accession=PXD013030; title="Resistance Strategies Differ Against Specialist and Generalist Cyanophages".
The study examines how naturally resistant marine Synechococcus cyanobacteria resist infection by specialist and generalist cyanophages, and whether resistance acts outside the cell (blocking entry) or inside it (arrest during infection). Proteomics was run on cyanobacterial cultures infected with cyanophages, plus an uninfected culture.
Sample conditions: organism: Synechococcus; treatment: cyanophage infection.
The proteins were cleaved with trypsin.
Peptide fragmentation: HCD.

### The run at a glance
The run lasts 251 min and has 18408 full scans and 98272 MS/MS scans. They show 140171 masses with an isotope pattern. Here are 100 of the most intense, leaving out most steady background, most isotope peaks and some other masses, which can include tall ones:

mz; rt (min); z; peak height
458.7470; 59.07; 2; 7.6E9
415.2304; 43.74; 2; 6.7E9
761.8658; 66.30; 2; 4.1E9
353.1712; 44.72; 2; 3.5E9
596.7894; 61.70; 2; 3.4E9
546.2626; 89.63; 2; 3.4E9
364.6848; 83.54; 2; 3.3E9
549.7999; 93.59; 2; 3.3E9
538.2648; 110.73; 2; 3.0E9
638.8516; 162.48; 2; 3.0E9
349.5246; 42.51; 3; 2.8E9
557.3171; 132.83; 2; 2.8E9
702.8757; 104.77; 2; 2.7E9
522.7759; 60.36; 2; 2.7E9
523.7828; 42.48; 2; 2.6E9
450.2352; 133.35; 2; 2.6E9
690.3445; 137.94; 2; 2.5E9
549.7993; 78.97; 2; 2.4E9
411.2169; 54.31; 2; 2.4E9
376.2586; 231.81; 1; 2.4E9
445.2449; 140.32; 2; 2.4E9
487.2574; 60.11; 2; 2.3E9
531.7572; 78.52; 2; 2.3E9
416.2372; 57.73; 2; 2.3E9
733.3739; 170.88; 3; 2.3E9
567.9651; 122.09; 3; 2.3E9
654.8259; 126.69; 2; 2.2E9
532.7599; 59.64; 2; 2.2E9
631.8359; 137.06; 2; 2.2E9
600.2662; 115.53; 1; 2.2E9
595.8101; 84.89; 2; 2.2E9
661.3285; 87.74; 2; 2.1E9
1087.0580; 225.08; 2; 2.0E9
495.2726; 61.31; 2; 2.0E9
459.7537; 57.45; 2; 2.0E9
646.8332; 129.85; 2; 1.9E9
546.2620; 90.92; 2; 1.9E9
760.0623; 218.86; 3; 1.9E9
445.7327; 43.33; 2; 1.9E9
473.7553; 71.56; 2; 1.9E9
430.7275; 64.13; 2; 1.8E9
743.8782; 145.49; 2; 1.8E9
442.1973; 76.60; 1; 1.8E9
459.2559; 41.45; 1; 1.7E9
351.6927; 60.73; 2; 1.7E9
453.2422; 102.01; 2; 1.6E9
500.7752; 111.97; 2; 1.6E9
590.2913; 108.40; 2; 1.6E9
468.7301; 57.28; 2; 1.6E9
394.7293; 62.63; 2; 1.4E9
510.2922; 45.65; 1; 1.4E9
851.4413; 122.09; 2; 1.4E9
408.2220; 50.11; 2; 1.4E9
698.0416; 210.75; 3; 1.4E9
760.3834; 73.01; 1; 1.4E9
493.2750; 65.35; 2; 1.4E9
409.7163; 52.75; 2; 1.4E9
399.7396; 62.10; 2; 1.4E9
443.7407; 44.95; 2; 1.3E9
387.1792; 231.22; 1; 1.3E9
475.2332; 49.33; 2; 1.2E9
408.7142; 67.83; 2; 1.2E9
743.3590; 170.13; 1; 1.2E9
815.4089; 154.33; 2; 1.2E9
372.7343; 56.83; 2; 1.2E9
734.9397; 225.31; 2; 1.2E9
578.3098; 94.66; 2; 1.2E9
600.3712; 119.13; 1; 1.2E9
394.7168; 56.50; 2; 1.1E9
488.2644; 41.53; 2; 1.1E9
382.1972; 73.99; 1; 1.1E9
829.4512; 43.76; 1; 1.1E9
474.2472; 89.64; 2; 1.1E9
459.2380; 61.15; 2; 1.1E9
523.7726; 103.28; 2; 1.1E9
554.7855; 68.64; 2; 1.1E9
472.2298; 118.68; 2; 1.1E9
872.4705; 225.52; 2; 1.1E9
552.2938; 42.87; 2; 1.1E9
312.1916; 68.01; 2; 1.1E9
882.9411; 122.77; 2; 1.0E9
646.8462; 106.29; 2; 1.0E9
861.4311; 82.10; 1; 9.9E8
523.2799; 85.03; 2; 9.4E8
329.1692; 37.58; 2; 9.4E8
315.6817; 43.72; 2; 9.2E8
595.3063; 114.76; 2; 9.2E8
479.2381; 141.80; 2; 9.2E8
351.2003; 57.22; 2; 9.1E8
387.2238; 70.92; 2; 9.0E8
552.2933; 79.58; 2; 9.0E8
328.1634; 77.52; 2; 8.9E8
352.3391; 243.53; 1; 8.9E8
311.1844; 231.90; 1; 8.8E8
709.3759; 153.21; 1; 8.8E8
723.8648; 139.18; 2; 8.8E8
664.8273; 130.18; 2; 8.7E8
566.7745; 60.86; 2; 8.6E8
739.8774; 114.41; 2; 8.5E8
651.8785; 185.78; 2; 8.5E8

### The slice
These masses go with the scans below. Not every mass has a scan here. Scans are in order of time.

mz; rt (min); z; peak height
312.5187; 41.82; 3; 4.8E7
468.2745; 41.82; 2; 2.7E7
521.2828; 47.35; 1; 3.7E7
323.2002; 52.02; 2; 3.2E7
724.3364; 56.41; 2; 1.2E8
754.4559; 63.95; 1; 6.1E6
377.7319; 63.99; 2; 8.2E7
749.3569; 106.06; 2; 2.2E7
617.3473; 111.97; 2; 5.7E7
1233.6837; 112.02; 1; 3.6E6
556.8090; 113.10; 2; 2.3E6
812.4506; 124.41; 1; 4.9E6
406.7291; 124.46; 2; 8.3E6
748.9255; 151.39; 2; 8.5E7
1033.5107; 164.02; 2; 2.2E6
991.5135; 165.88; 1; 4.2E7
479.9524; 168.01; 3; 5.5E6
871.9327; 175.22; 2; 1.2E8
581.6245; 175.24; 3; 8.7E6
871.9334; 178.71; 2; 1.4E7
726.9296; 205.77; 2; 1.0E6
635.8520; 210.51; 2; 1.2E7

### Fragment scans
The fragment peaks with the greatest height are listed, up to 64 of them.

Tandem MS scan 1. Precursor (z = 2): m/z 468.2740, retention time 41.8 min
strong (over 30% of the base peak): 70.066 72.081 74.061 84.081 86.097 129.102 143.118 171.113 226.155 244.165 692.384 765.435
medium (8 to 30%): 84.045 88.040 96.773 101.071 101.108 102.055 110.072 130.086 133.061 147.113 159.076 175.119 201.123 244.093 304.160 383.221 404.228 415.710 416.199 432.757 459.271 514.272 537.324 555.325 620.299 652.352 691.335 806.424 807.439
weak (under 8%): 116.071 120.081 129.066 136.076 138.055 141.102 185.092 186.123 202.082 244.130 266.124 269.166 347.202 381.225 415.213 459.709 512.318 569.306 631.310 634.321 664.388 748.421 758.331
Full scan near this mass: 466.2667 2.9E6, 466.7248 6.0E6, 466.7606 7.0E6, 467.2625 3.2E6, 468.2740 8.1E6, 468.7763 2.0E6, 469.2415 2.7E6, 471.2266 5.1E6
Identified fragments: y1 +K 147.113, y2 +P 244.165, y3 +H 381.225, y4 +R 537.324, y4^2 269.166, y5 +D 652.352, y6 +I 765.435, y6^2 383.221, y7^2 +V 432.757, b2 +AV 171.113, b5 +IDR 555.325, b6 +H 692.384, y1-H2O 129.102, y1-NH3 130.086, y2-H2O 226.155, a2 143.118, a6 664.388, p-H2O^2 459.271, P immonium 70.066, V immonium 72.081, K-NH3 immonium 84.081, L/I immonium 86.097, D immonium 88.040, K immonium 101.108, H immonium 110.072
Best candidate: AVIDRHPK
Confidence in the match: 0.99

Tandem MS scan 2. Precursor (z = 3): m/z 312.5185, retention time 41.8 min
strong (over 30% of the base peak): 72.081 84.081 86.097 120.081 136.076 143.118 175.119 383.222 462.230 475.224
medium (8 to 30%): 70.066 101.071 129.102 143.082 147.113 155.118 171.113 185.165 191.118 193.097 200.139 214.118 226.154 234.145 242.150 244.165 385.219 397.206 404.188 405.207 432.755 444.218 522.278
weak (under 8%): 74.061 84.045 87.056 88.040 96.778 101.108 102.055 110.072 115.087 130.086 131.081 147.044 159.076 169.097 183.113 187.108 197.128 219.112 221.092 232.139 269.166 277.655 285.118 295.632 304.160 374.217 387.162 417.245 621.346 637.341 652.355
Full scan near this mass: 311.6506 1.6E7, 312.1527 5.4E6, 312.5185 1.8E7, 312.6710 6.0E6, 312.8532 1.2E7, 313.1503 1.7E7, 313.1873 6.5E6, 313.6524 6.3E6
Same neutral mass as scan 1, at another charge and at about the same time. Shared peaks include scan 1's b2, y1, y2, y4^2, y5, y6^2 and y7^2.
Identified fragments: y1 +K 147.113, y1^2 74.061, y2 +P 244.165, y3^2 +H 191.118, y4^2 +R 269.166, y5 +D 652.355, y6^2 +I 383.222, y7^2 +V 432.755, b2 +AV 171.113, y1-H2O 129.102, y1-NH3 130.086, y2-H2O 226.154, y6-H2O^2 374.217, a2 143.118, int IDR 385.219, int IDRH 522.278, P immonium 70.066, V immonium 72.081, K-NH3 immonium 84.081, L/I immonium 86.097, D immonium 88.040, K immonium 101.108, H immonium 110.072
Best candidate: AVIDRHPK
Confidence in the match: 0.99

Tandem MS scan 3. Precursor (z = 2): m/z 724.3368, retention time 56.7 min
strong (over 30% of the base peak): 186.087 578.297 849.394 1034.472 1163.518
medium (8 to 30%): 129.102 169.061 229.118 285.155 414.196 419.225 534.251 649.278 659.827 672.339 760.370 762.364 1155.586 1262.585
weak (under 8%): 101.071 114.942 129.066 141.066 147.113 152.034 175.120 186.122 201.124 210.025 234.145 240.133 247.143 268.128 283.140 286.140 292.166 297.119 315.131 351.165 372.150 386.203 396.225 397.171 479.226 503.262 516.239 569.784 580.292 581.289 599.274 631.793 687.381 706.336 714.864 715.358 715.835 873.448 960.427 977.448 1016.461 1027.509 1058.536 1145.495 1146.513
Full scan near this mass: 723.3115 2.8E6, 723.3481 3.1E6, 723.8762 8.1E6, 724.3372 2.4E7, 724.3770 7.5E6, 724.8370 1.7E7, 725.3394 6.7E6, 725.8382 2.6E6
Identified fragments: y1 +K 147.113, y2 +S 234.145, y8 849.394, y9 +Q 977.448, y10 +G 1034.472, y11 +E 1163.518, y12 +V 1262.585, y12^2 631.793, b2 +GQ 186.087, b3 +V 285.155, b4 +E 414.196, b6 +GQ 599.274, y1-H2O 129.102, y9-NH3 960.427, y10-H2O 1016.461, y11-H2O 1145.495, b2-NH3 169.061, b3-NH3 268.128, b4-NH3 397.171, a4 386.203, int VE-CO 201.124, int VE 229.118, int VEG 286.140, int EGQ-H2O 297.119, int EGQ 315.131, int EGQG 372.150, Q immonium 101.071
Best candidate: GQVEGQGVED(cam)GTSK
Confidence in the match: 0.50
Could also be: GQVEGQGVE(cam)DGTSK (confidence 0.25)
These differ only in where the modification sits.

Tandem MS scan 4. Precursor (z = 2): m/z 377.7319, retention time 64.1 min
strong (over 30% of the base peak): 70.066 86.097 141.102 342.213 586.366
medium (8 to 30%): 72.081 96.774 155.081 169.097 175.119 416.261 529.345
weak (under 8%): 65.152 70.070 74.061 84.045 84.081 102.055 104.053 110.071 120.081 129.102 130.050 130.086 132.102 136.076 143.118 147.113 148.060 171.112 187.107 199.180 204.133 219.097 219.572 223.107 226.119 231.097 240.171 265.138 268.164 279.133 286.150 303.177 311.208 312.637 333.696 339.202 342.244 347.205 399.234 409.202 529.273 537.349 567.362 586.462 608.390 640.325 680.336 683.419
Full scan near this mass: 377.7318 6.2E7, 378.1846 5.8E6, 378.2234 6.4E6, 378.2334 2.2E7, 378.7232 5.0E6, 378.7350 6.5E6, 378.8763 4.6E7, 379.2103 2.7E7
Identified fragments: y1 +R 175.119, y2 +Q 303.177, y3 +I 416.261, y4 +I 529.345, y5 +G 586.366, y6 +P 683.419, y6^2 342.213, b2 +AP 169.097, b3 +G 226.119, b4 +I 339.202, y2-NH3 286.150, y3-NH3 399.234, y6-NH3^2 333.696, a2 141.102, a4 311.208, int GI-CO 143.118, int PG 155.081, int GI 171.112, int PGI 268.164, P immonium 70.066, Q-NH3 immonium 84.045, L/I immonium 86.097
Best candidate: APGIIQR
Confidence in the match: 0.99

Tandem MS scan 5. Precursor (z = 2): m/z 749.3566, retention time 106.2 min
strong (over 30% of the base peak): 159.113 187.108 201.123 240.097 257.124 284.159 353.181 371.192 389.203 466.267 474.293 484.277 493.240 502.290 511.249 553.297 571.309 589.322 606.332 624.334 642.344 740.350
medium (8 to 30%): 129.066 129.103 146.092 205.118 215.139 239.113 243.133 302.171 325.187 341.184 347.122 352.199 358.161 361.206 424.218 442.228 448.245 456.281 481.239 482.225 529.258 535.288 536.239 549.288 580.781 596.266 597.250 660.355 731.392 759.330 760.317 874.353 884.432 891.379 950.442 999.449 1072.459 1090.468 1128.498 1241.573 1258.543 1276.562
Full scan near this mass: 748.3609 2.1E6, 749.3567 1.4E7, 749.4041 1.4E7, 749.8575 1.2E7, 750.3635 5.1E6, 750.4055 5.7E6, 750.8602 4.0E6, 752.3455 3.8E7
Identified fragments: y2 +VS 205.118, y6 606.332, y8 +YD 884.432, y9 +D 999.449, y10 +E 1128.498, y11 +I 1241.573, b2 +QQ 257.124, y2-H2O 187.108, y6-NH3 589.322, b2-H2O 239.113, b2-NH3 240.097, b3-H2O 352.199, b3-NH3 353.181, b4-H2O 481.239, b4-NH3 482.225, b5-H2O 596.266, b5-NH3 597.250, b6-H2O 759.330, b6-NH3 760.317, b7-H2O 874.353, b9-NH3 1090.468, b11-NH3 1276.562, p-H2O^2 740.350, int IED 358.161, int QIE 371.192
Best candidate: QQIEDYDKSVSVS
Confidence in the match: 0.90

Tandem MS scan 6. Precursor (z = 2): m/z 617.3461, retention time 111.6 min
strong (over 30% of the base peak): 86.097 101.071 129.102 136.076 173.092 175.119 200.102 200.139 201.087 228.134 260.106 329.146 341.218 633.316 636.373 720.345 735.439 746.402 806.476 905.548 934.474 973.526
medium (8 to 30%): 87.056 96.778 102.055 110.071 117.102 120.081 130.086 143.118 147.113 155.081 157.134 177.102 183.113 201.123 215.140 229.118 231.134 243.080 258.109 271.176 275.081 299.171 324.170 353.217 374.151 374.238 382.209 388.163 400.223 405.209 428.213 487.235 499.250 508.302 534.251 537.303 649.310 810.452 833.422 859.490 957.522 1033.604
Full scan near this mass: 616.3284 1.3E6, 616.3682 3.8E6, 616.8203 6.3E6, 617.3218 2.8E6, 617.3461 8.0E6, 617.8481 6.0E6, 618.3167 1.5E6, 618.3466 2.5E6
Identified fragments: y1 +K 147.113, y4 +AGV 374.238, y5 +Y 537.303, y6 +V 636.373, y7 +V 735.439, y8 +A 806.476, y9 +V 905.548, y10 +Q 1033.604, b2 +AE 201.087, b3 +Q 329.146, b4 +V 428.213, b5 +A 499.250, y1-H2O 129.102, y1-NH3 130.086, a2 173.092, int AGV 228.134, int QVA 299.171, Q immonium 101.071, E immonium 102.055, Y immonium 136.076
Best candidate: AEQVAVVYAGVK
Confidence in the match: 0.99

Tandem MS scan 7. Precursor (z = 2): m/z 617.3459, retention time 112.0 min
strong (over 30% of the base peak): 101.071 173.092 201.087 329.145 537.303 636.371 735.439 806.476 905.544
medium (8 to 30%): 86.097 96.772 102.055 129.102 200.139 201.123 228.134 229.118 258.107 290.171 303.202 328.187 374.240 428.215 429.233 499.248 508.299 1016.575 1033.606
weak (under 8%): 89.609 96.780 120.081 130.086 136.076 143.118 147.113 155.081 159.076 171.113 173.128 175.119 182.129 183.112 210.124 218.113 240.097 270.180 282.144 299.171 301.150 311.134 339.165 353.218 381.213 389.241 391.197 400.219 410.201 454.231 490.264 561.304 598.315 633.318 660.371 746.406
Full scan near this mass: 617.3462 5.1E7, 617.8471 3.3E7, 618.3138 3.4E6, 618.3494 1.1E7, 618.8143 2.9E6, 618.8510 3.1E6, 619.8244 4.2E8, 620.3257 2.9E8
The same precursor as scan 6 and at about the same time. Shared peaks include that scan's y1, y4, y5, y6, y7, y8, y9 and y10.
Identified fragments: y1 +K 147.113, y3 +GV 303.202, y4 +A 374.240, y5 +Y 537.303, y6 +V 636.371, y7 +V 735.439, y8 +A 806.476, y9 +V 905.544, y10 +Q 1033.606, b2 +AE 201.087, b3 +Q 329.145, b4 +V 428.215, b5 +A 499.248, b6 +V 598.315, y1-H2O 129.102, y1-NH3 130.086, y10-NH3 1016.575, b3-H2O 311.134, b4-H2O 410.201, a2 173.092, a3 301.150, a4 400.219, int VA-CO 143.118, int VA 171.113, int QV-CO 200.139, int QV 228.134, int EQ-H2O 240.097, int EQ 258.107, int VAV 270.180, int QVA 299.171, int VYAG 391.197, Q immonium 101.071, E immonium 102.055, Y immonium 136.076
Best candidate: AEQVAVVYAGVK
Confidence in the match: 0.99

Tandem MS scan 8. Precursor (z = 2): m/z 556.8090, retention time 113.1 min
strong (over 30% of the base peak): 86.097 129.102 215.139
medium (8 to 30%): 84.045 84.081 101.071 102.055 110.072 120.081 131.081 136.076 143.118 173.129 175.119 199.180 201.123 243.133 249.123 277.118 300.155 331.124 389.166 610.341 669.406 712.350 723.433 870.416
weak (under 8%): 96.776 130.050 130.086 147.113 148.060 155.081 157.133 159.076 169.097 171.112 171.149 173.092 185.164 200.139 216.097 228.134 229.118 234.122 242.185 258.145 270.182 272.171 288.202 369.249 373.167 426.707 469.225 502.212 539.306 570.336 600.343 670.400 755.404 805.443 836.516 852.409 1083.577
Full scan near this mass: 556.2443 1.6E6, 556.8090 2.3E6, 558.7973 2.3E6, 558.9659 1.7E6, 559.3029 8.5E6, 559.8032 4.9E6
Identified fragments: y1 +R 175.119, y2 +P 272.171, y5 +QGL 570.336, y6 +V 669.406, b1 +(cam)-T 159.076, b2 +G 216.097, b3 +D 331.124, a1 131.081, Q-NH3 immonium 84.045, L/I immonium 86.097, Q immonium 101.071
Best candidate: (cam)-TGDIVQGLPR
Confidence in the match: 0.50
Could also be: TGD(cam)IVQGLPR (confidence 0.10)
These differ only in where the modification sits.

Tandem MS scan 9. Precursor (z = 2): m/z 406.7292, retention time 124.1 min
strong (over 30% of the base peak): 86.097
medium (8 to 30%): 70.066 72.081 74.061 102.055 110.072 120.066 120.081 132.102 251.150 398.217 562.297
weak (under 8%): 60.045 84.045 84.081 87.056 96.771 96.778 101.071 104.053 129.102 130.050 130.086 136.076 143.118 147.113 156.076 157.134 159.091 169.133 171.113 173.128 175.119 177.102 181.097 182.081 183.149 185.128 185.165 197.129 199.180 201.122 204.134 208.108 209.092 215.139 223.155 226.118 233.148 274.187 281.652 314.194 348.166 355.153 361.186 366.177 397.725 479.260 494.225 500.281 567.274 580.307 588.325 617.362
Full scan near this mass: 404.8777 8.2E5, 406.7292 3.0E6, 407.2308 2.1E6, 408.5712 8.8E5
Identified fragments: y1 +T 120.066, y2 +L 233.148, b2 +HL 251.150, b3 +D 366.177, b4 +L 479.260, b5 +T 580.307, y1-H2O 102.055, y2-H2O 215.139, b3-H2O 348.166, b5-H2O^2 281.652, a2 223.155, p-H2O^2 397.725, p-NH3^2 398.217, T immonium 74.061, L/I immonium 86.097, H immonium 110.072
Best candidate: HLDLTLT
Confidence in the match: 0.90

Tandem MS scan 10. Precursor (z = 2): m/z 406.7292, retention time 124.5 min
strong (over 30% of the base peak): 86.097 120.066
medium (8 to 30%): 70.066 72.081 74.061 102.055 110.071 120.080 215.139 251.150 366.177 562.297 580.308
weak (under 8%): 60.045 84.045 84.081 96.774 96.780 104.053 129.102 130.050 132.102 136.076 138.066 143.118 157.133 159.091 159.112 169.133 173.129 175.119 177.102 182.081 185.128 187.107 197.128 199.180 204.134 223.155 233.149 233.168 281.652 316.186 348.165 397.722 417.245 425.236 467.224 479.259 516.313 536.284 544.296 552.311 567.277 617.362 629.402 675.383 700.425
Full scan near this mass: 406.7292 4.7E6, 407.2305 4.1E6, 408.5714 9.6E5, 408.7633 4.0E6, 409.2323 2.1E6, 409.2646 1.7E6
Same precursor as scan 9 and at about the same time. Shared peaks include scan 9's b2, b3, b4, b5, y1 and y2.
Identified fragments: y1 +T 120.066, y2 +L 233.149, b2 +HL 251.150, b3 +D 366.177, b4 +L 479.259, b5 +T 580.308, y1-H2O 102.055, y2-H2O 215.139, y3-H2O 316.186, y5-H2O 544.296, b3-H2O 348.165, b5-H2O^2 281.652, a2 223.155, a5 552.311, p-H2O^2 397.722, T immonium 74.061, L/I immonium 86.097, H immonium 110.071
Best candidate: HLDLTLT
Confidence in the match: 0.99

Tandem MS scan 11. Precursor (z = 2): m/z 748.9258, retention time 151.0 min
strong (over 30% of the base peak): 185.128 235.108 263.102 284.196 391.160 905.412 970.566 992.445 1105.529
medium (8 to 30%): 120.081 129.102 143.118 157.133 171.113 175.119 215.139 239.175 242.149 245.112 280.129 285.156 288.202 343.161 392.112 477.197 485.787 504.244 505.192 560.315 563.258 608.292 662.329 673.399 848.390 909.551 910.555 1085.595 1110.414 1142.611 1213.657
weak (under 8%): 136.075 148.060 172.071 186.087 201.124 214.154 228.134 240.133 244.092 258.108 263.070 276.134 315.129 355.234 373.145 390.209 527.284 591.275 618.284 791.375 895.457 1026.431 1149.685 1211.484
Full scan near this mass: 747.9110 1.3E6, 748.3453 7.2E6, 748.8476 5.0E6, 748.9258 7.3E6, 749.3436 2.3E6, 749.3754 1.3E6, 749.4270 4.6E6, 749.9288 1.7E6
Identified fragments: y1 +R 175.119, y3 +NT 390.209, y5 +AV 560.315, y6 +L 673.399, y9 +PSI 970.566, y9^2 485.787, y10 +D 1085.595, y11 +G 1142.611, y12 +A 1213.657, b2 +AL 185.128, b3 +V 284.196, b4 +A 355.234, b6 +GD 527.284, a2 157.133, int VAG 228.134, int AGD 244.092, int AVN 285.156, int VAGD 343.161
Best candidate: ALVAGDPSILAVNTR
Confidence in the match: 0.65
Could also be: AIVAGDPSIIAVNTR (confidence 0.30)
The I/L forms fit the peaks equally well.

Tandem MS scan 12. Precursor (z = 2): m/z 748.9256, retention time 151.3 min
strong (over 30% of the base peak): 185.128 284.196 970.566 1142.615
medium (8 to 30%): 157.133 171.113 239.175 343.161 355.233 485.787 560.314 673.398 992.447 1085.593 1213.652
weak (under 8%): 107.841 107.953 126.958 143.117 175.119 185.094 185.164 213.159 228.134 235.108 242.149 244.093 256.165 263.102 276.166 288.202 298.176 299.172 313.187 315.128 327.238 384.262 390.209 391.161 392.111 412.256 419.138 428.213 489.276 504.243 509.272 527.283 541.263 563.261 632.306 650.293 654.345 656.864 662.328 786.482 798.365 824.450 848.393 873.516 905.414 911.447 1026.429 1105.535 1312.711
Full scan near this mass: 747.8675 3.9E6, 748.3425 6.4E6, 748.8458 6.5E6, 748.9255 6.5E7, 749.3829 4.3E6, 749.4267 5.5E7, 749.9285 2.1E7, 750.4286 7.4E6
Identified fragments: y1 +R 175.119, y2 +T 276.166, y3 +N 390.209, y4 +V 489.276, y5 +A 560.314, y6 +L 673.398, y7 +I 786.482, y8 +S 873.516, y9 +P 970.566, y9^2 485.787, y10 +D 1085.593, y11 +G 1142.615, y12 +A 1213.652, y13 +V 1312.711, y13^2 656.864, b2 +AL 185.128, b3 +V 284.196, b4 +A 355.233, b5 +G 412.256, b6 +D 527.283, b9 +PSI 824.450, b6-H2O 509.272, a2 157.133, a4 327.238, a5 384.262, int VA-CO 143.117, int VA 171.113, int PS 185.094, int LV-CO 185.164, int LV 213.159, int VAG 228.134, int AGD 244.093, int PSI 298.176, int VAGD 343.161
Best candidate: ALVAGDPSILAVNTR
Confidence in the match: 0.65
Could also be: AIVAGDPSIIAVNTR (confidence 0.30)
The I/L forms fit the peaks equally well.

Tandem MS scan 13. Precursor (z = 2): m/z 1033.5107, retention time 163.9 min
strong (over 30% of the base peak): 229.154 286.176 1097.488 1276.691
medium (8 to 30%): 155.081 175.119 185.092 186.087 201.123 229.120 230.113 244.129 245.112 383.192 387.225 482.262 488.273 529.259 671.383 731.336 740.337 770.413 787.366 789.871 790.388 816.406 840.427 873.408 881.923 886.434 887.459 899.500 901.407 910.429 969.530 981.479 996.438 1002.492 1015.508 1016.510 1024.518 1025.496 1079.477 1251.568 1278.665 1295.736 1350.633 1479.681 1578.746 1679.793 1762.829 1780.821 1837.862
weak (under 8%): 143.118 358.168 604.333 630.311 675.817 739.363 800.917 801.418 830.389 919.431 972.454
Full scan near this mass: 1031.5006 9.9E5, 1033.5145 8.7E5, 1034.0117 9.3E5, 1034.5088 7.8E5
Identified fragments: y2 +PL 229.154, y3 +G 286.176, y4 +T 387.225, y5 +T 488.273, y10 969.530, b9 996.438, b10 +T 1097.488, b12 +PG 1251.568, b13 +V 1350.633, b13^2 675.817, b14 +E 1479.681, b14^2 740.337, b15 +V 1578.746, b15^2 789.871, b16 +T 1679.793, b17 +T 1780.821, b18 +G 1837.862, b18^2 919.431, b10-H2O 1079.477, b14-H2O^2 731.336, b17-H2O 1762.829, b17-H2O^2 881.923, b18-H2O^2 910.429, p-H2O^2 1024.518, int PG 155.081, int VT 201.123, int VE 229.120, int PGVE 383.192, int PGVEV 482.262
Best candidate: TPGHPETFETPGVEVTTGPL
Confidence in the match: 0.90

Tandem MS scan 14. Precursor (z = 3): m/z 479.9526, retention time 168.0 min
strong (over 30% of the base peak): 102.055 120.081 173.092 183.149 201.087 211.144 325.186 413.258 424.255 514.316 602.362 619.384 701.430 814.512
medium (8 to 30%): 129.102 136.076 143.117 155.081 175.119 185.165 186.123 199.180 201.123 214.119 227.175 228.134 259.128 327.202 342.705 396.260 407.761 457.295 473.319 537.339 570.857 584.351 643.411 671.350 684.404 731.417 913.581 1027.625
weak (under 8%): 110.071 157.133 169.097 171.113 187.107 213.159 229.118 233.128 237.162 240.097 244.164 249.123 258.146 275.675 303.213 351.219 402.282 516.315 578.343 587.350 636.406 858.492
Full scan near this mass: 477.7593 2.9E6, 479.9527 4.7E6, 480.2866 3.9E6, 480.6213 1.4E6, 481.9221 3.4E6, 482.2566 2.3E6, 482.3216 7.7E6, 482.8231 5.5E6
Identified fragments: y1 +R 175.119, y2 +K 303.213, y3 +V 402.282, y4 +A 473.319, y4^2 237.162, y5 +E 602.362, y6 +V 701.430, y6^2 351.219, y7 +I 814.512, y7^2 407.761, y8 +V 913.581, y8^2 457.295, y9 +N 1027.625, y9^2 514.316, y10^2 +L 570.857, y11^2 +P 619.384, y11^3 413.258, b2 +AE 201.087, y5-H2O 584.351, y6-NH3 684.404, y6-NH3^2 342.705, a2 173.092, int AV-CO 143.117, int AV 171.113, int PL-CO 183.149, int VI-CO 185.165, int NV-CO 186.123, int VE-CO 201.123, int PL 211.144, int VI 213.159, int NV 214.119, int LN 228.134, int VE 229.118, int PLN 325.186, int LNV 327.202, int PLNV 424.255, int PLNVI 537.339, int PLNVIV 636.406, E immonium 102.055
Best candidate: AEPLNVIVEAVKR
Confidence in the match: 0.99

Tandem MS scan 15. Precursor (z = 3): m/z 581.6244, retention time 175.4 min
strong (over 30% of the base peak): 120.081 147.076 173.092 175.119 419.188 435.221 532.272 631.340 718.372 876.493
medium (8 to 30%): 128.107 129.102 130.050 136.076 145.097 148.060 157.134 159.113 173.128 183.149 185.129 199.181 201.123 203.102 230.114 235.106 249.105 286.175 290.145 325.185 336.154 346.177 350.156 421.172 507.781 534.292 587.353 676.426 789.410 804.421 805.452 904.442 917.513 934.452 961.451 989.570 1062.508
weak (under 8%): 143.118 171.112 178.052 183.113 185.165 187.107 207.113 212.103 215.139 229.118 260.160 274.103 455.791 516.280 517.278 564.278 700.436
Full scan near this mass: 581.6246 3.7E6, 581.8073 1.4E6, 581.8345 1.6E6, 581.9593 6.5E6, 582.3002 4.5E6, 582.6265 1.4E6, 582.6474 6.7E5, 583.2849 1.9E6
Identified fragments: y1 +R 175.119, y2 +D 290.145, y5 +ILD 631.340, y6 +S 718.372, y7 +A 789.410, y8 +D 904.442, y9 +G 961.451, y10 +T 1062.508, b2 +VT 201.123, b4 +YA 435.221, b5 +V 534.292, b2-H2O 183.113, b3-H2O 346.177, b5-H2O 516.280, a2 173.128, int TGD 274.103, int TYA 336.154, int FTGD 421.172, F immonium 120.081, Y immonium 136.076
Best candidate: VTYAVFTGDASILDDR
Confidence in the match: 0.99

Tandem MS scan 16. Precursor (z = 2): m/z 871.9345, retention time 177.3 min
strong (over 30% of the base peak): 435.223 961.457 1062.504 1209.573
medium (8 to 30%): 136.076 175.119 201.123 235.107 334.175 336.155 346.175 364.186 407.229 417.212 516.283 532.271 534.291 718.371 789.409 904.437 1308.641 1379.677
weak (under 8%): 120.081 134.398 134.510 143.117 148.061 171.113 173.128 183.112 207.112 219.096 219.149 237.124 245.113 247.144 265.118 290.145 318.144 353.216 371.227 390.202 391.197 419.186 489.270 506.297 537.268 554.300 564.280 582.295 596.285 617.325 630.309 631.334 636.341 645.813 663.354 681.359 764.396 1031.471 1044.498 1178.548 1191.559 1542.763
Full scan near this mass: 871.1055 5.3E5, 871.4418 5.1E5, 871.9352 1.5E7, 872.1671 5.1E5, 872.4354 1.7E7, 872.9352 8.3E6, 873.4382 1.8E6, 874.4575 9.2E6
Same neutral mass as scan 15, at another charge, but 2 min later. The peaks in common include that scan's y1, y2, y5, y6, y7, y8, y9 and y10.
Identified fragments: y1 +R 175.119, y2 +D 290.145, y5 +ILD 631.334, y6 +S 718.371, y7 +A 789.409, y8 +D 904.437, y9 +G 961.457, y10 +T 1062.504, y11 +F 1209.573, y12 +V 1308.641, y13 +A 1379.677, b2 +VT 201.123, b3 +Y 364.186, b4 +A 435.223, b5 +V 534.291, b6 +F 681.359, y10-H2O 1044.498, y11-H2O 1191.559, y11-H2O^2 596.285, y12-H2O^2 645.813, b2-H2O 183.112, b3-H2O 346.175, b4-H2O 417.212, b5-H2O 516.283, b6-H2O 663.354, b7-H2O 764.396, a2 173.128, a4 407.229, a5 506.297, int AV-CO 143.117, int AV 171.113, int YA-CO 207.112, int VF-CO 219.149, int YA 235.107, int TY-CO 237.124, int VF 247.144, int TY 265.118, int TYA-H2O 318.144, int YAV 334.175, int TYA 336.155, F immonium 120.081, Y immonium 136.076
Best candidate: VTYAVFTGDASILDDR
Confidence in the match: 0.99

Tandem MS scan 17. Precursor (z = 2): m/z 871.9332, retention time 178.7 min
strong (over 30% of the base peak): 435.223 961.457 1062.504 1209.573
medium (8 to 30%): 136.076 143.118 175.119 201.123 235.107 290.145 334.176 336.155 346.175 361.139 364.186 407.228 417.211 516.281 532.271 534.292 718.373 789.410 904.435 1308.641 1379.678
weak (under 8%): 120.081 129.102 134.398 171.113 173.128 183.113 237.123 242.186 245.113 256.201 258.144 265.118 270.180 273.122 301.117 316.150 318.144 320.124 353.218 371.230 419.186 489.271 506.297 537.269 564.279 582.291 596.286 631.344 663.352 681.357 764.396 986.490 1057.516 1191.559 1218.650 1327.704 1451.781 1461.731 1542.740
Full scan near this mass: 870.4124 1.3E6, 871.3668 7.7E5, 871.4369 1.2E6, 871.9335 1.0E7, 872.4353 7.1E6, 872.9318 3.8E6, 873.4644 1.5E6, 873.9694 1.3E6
Same neutral mass as scan 15, at another charge, but 3 min later. Recurring here: that scan's y1, y2, y5, y6, y7, y8, y9 and y10.
Identified fragments: y1 +R 175.119, y2 +D 290.145, y5 +ILD 631.344, y6 +S 718.373, y7 +A 789.410, y8 +D 904.435, y9 +G 961.457, y10 +T 1062.504, y11 +F 1209.573, y12 +V 1308.641, y13 +A 1379.678, y14 +Y 1542.740, b2 +VT 201.123, b3 +Y 364.186, b4 +A 435.223, b5 +V 534.292, b6 +F 681.357, y2-NH3 273.122, y11-H2O 1191.559, y11-H2O^2 596.286, b2-H2O 183.113, b3-H2O 346.175, b4-H2O 417.211, b5-H2O 516.281, b6-H2O 663.352, b7-H2O 764.396, a2 173.128, a4 407.228, a5 506.297, int AV-CO 143.118, int AV 171.113, int YA 235.107, int TY-CO 237.123, int TY 265.118, int TYA-H2O 318.144, int YAV 334.176, int TYA 336.155, F immonium 120.081, Y immonium 136.076
Best candidate: VTYAVFTGDASILDDR
Confidence in the match: 0.99

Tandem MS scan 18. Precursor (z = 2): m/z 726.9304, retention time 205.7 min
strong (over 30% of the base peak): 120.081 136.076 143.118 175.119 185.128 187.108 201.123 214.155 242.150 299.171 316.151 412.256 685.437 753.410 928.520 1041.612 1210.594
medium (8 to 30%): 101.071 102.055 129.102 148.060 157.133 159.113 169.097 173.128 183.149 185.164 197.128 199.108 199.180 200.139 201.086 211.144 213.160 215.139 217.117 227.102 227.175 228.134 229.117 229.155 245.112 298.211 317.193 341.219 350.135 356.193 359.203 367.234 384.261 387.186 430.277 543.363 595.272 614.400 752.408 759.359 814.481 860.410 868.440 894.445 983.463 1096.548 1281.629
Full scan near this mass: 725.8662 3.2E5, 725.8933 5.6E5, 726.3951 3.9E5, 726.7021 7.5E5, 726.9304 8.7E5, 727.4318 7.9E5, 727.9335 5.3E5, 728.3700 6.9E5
Identified fragments: y1 +R 175.119, y3 +AA 317.193, y4 +L 430.277, y5 +L 543.363, y6 +A 614.400, y7 +A 685.437, y8 +E 814.481, y9 +N 928.520, y10 +I 1041.612, b2 +LA 185.128, b3 +N 299.171, b4 +L 412.256, a2 157.133, a4 384.261, int ALL 298.211, int NLI 341.219, E immonium 102.055
Best candidate: LANLINEAALLAAR
Confidence in the match: 0.95

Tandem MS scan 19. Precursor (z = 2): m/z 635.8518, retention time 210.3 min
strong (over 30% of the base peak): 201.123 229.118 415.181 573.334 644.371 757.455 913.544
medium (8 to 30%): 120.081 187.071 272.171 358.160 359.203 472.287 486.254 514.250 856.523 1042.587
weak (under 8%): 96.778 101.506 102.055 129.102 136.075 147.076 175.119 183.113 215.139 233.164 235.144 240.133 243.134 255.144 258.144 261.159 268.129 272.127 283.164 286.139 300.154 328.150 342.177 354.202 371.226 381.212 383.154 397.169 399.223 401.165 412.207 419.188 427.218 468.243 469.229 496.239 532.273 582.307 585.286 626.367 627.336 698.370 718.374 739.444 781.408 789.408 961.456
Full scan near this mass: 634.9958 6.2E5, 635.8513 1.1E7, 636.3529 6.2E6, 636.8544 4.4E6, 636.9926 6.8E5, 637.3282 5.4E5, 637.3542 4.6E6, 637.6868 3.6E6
Identified fragments: y1 +R 175.119, y2 +P 272.171, y3 +S 359.203, y4 +L 472.287, y5 +T 573.334, y6 +A 644.371, y7 +L 757.455, y8 +V 856.523, y9 +G 913.544, y10 +E 1042.587, b2 +DL 229.118, b3 +E 358.160, b4 +G 415.181, b5 +V 514.250, b6 +L 627.336, b7 +A 698.370, y2-NH3 255.144, y3-NH3 342.177, y6-H2O 626.367, y7-H2O 739.444, b4-H2O 397.169, b5-H2O 496.239, b8-H2O 781.408, a2 201.123, a5 486.254, int EG 187.071, int TL 215.139, int LE 243.134, int EGV-H2O 268.129, int EGV 286.139, int LEG 300.154, int LEGV 399.223, E immonium 102.055
Best candidate: DLEGVLATLSPR
Confidence in the match: 0.99

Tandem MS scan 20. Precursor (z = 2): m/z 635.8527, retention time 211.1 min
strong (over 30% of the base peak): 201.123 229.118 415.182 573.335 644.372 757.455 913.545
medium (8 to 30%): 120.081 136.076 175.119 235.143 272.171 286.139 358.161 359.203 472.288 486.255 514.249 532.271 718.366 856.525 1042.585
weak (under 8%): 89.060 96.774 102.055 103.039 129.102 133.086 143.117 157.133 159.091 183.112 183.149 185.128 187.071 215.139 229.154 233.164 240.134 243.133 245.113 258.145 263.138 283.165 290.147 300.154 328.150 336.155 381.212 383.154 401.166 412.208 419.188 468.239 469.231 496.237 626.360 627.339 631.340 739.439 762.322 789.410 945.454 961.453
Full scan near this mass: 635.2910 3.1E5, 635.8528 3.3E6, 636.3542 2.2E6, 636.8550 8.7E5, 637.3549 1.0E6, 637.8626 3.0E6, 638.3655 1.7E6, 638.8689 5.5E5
Same precursor as scan 19. Recurring here: scan 19's y3, y4, y5, y6, y7, y8, y9 and y10.
Identified fragments: y1 +R 175.119, y2 +P 272.171, y3 +S 359.203, y4 +L 472.288, y5 +T 573.335, y6 +A 644.372, y7 +L 757.455, y8 +V 856.525, y9 +G 913.545, y10 +E 1042.585, b2 +DL 229.118, b3 +E 358.161, b4 +G 415.182, b5 +V 514.249, b6 +L 627.339, y6-H2O 626.360, y7-H2O 739.439, b5-H2O 496.237, a2 201.123, a5 486.255, int LA-CO 157.133, int LA 185.128, int EG 187.071, int TL 215.139, int LE 243.133, int EGV 286.139, int LEG 300.154, E immonium 102.055
Best candidate: DLEGVLATLSPR
Confidence in the match: 0.99

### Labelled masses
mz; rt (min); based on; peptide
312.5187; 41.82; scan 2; AVIDRHPK
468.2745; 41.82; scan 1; AVIDRHPK
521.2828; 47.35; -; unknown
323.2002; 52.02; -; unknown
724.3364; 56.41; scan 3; GQVEGQGVED(cam)GTSK (only a guess)
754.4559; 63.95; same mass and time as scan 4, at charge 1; APGIIQR
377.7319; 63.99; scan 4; APGIIQR
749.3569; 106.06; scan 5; QQIEDYDKSVSVS
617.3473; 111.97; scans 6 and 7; AEQVAVVYAGVK
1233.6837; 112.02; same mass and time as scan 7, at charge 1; AEQVAVVYAGVK
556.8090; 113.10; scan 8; (cam)-TGDIVQGLPR (uncertain)
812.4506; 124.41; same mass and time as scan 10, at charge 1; HLDLTLT
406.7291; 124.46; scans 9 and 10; HLDLTLT
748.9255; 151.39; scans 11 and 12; ALVAGDPSILAVNTR (I or L uncertain)
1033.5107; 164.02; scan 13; TPGHPETFETPGVEVTTGPL
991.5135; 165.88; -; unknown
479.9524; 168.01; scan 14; AEPLNVIVEAVKR
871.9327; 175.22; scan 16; VTYAVFTGDASILDDR
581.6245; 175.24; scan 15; VTYAVFTGDASILDDR
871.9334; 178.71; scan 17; VTYAVFTGDASILDDR
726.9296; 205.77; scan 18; LANLINEAALLAAR
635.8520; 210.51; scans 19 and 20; DLEGVLATLSPR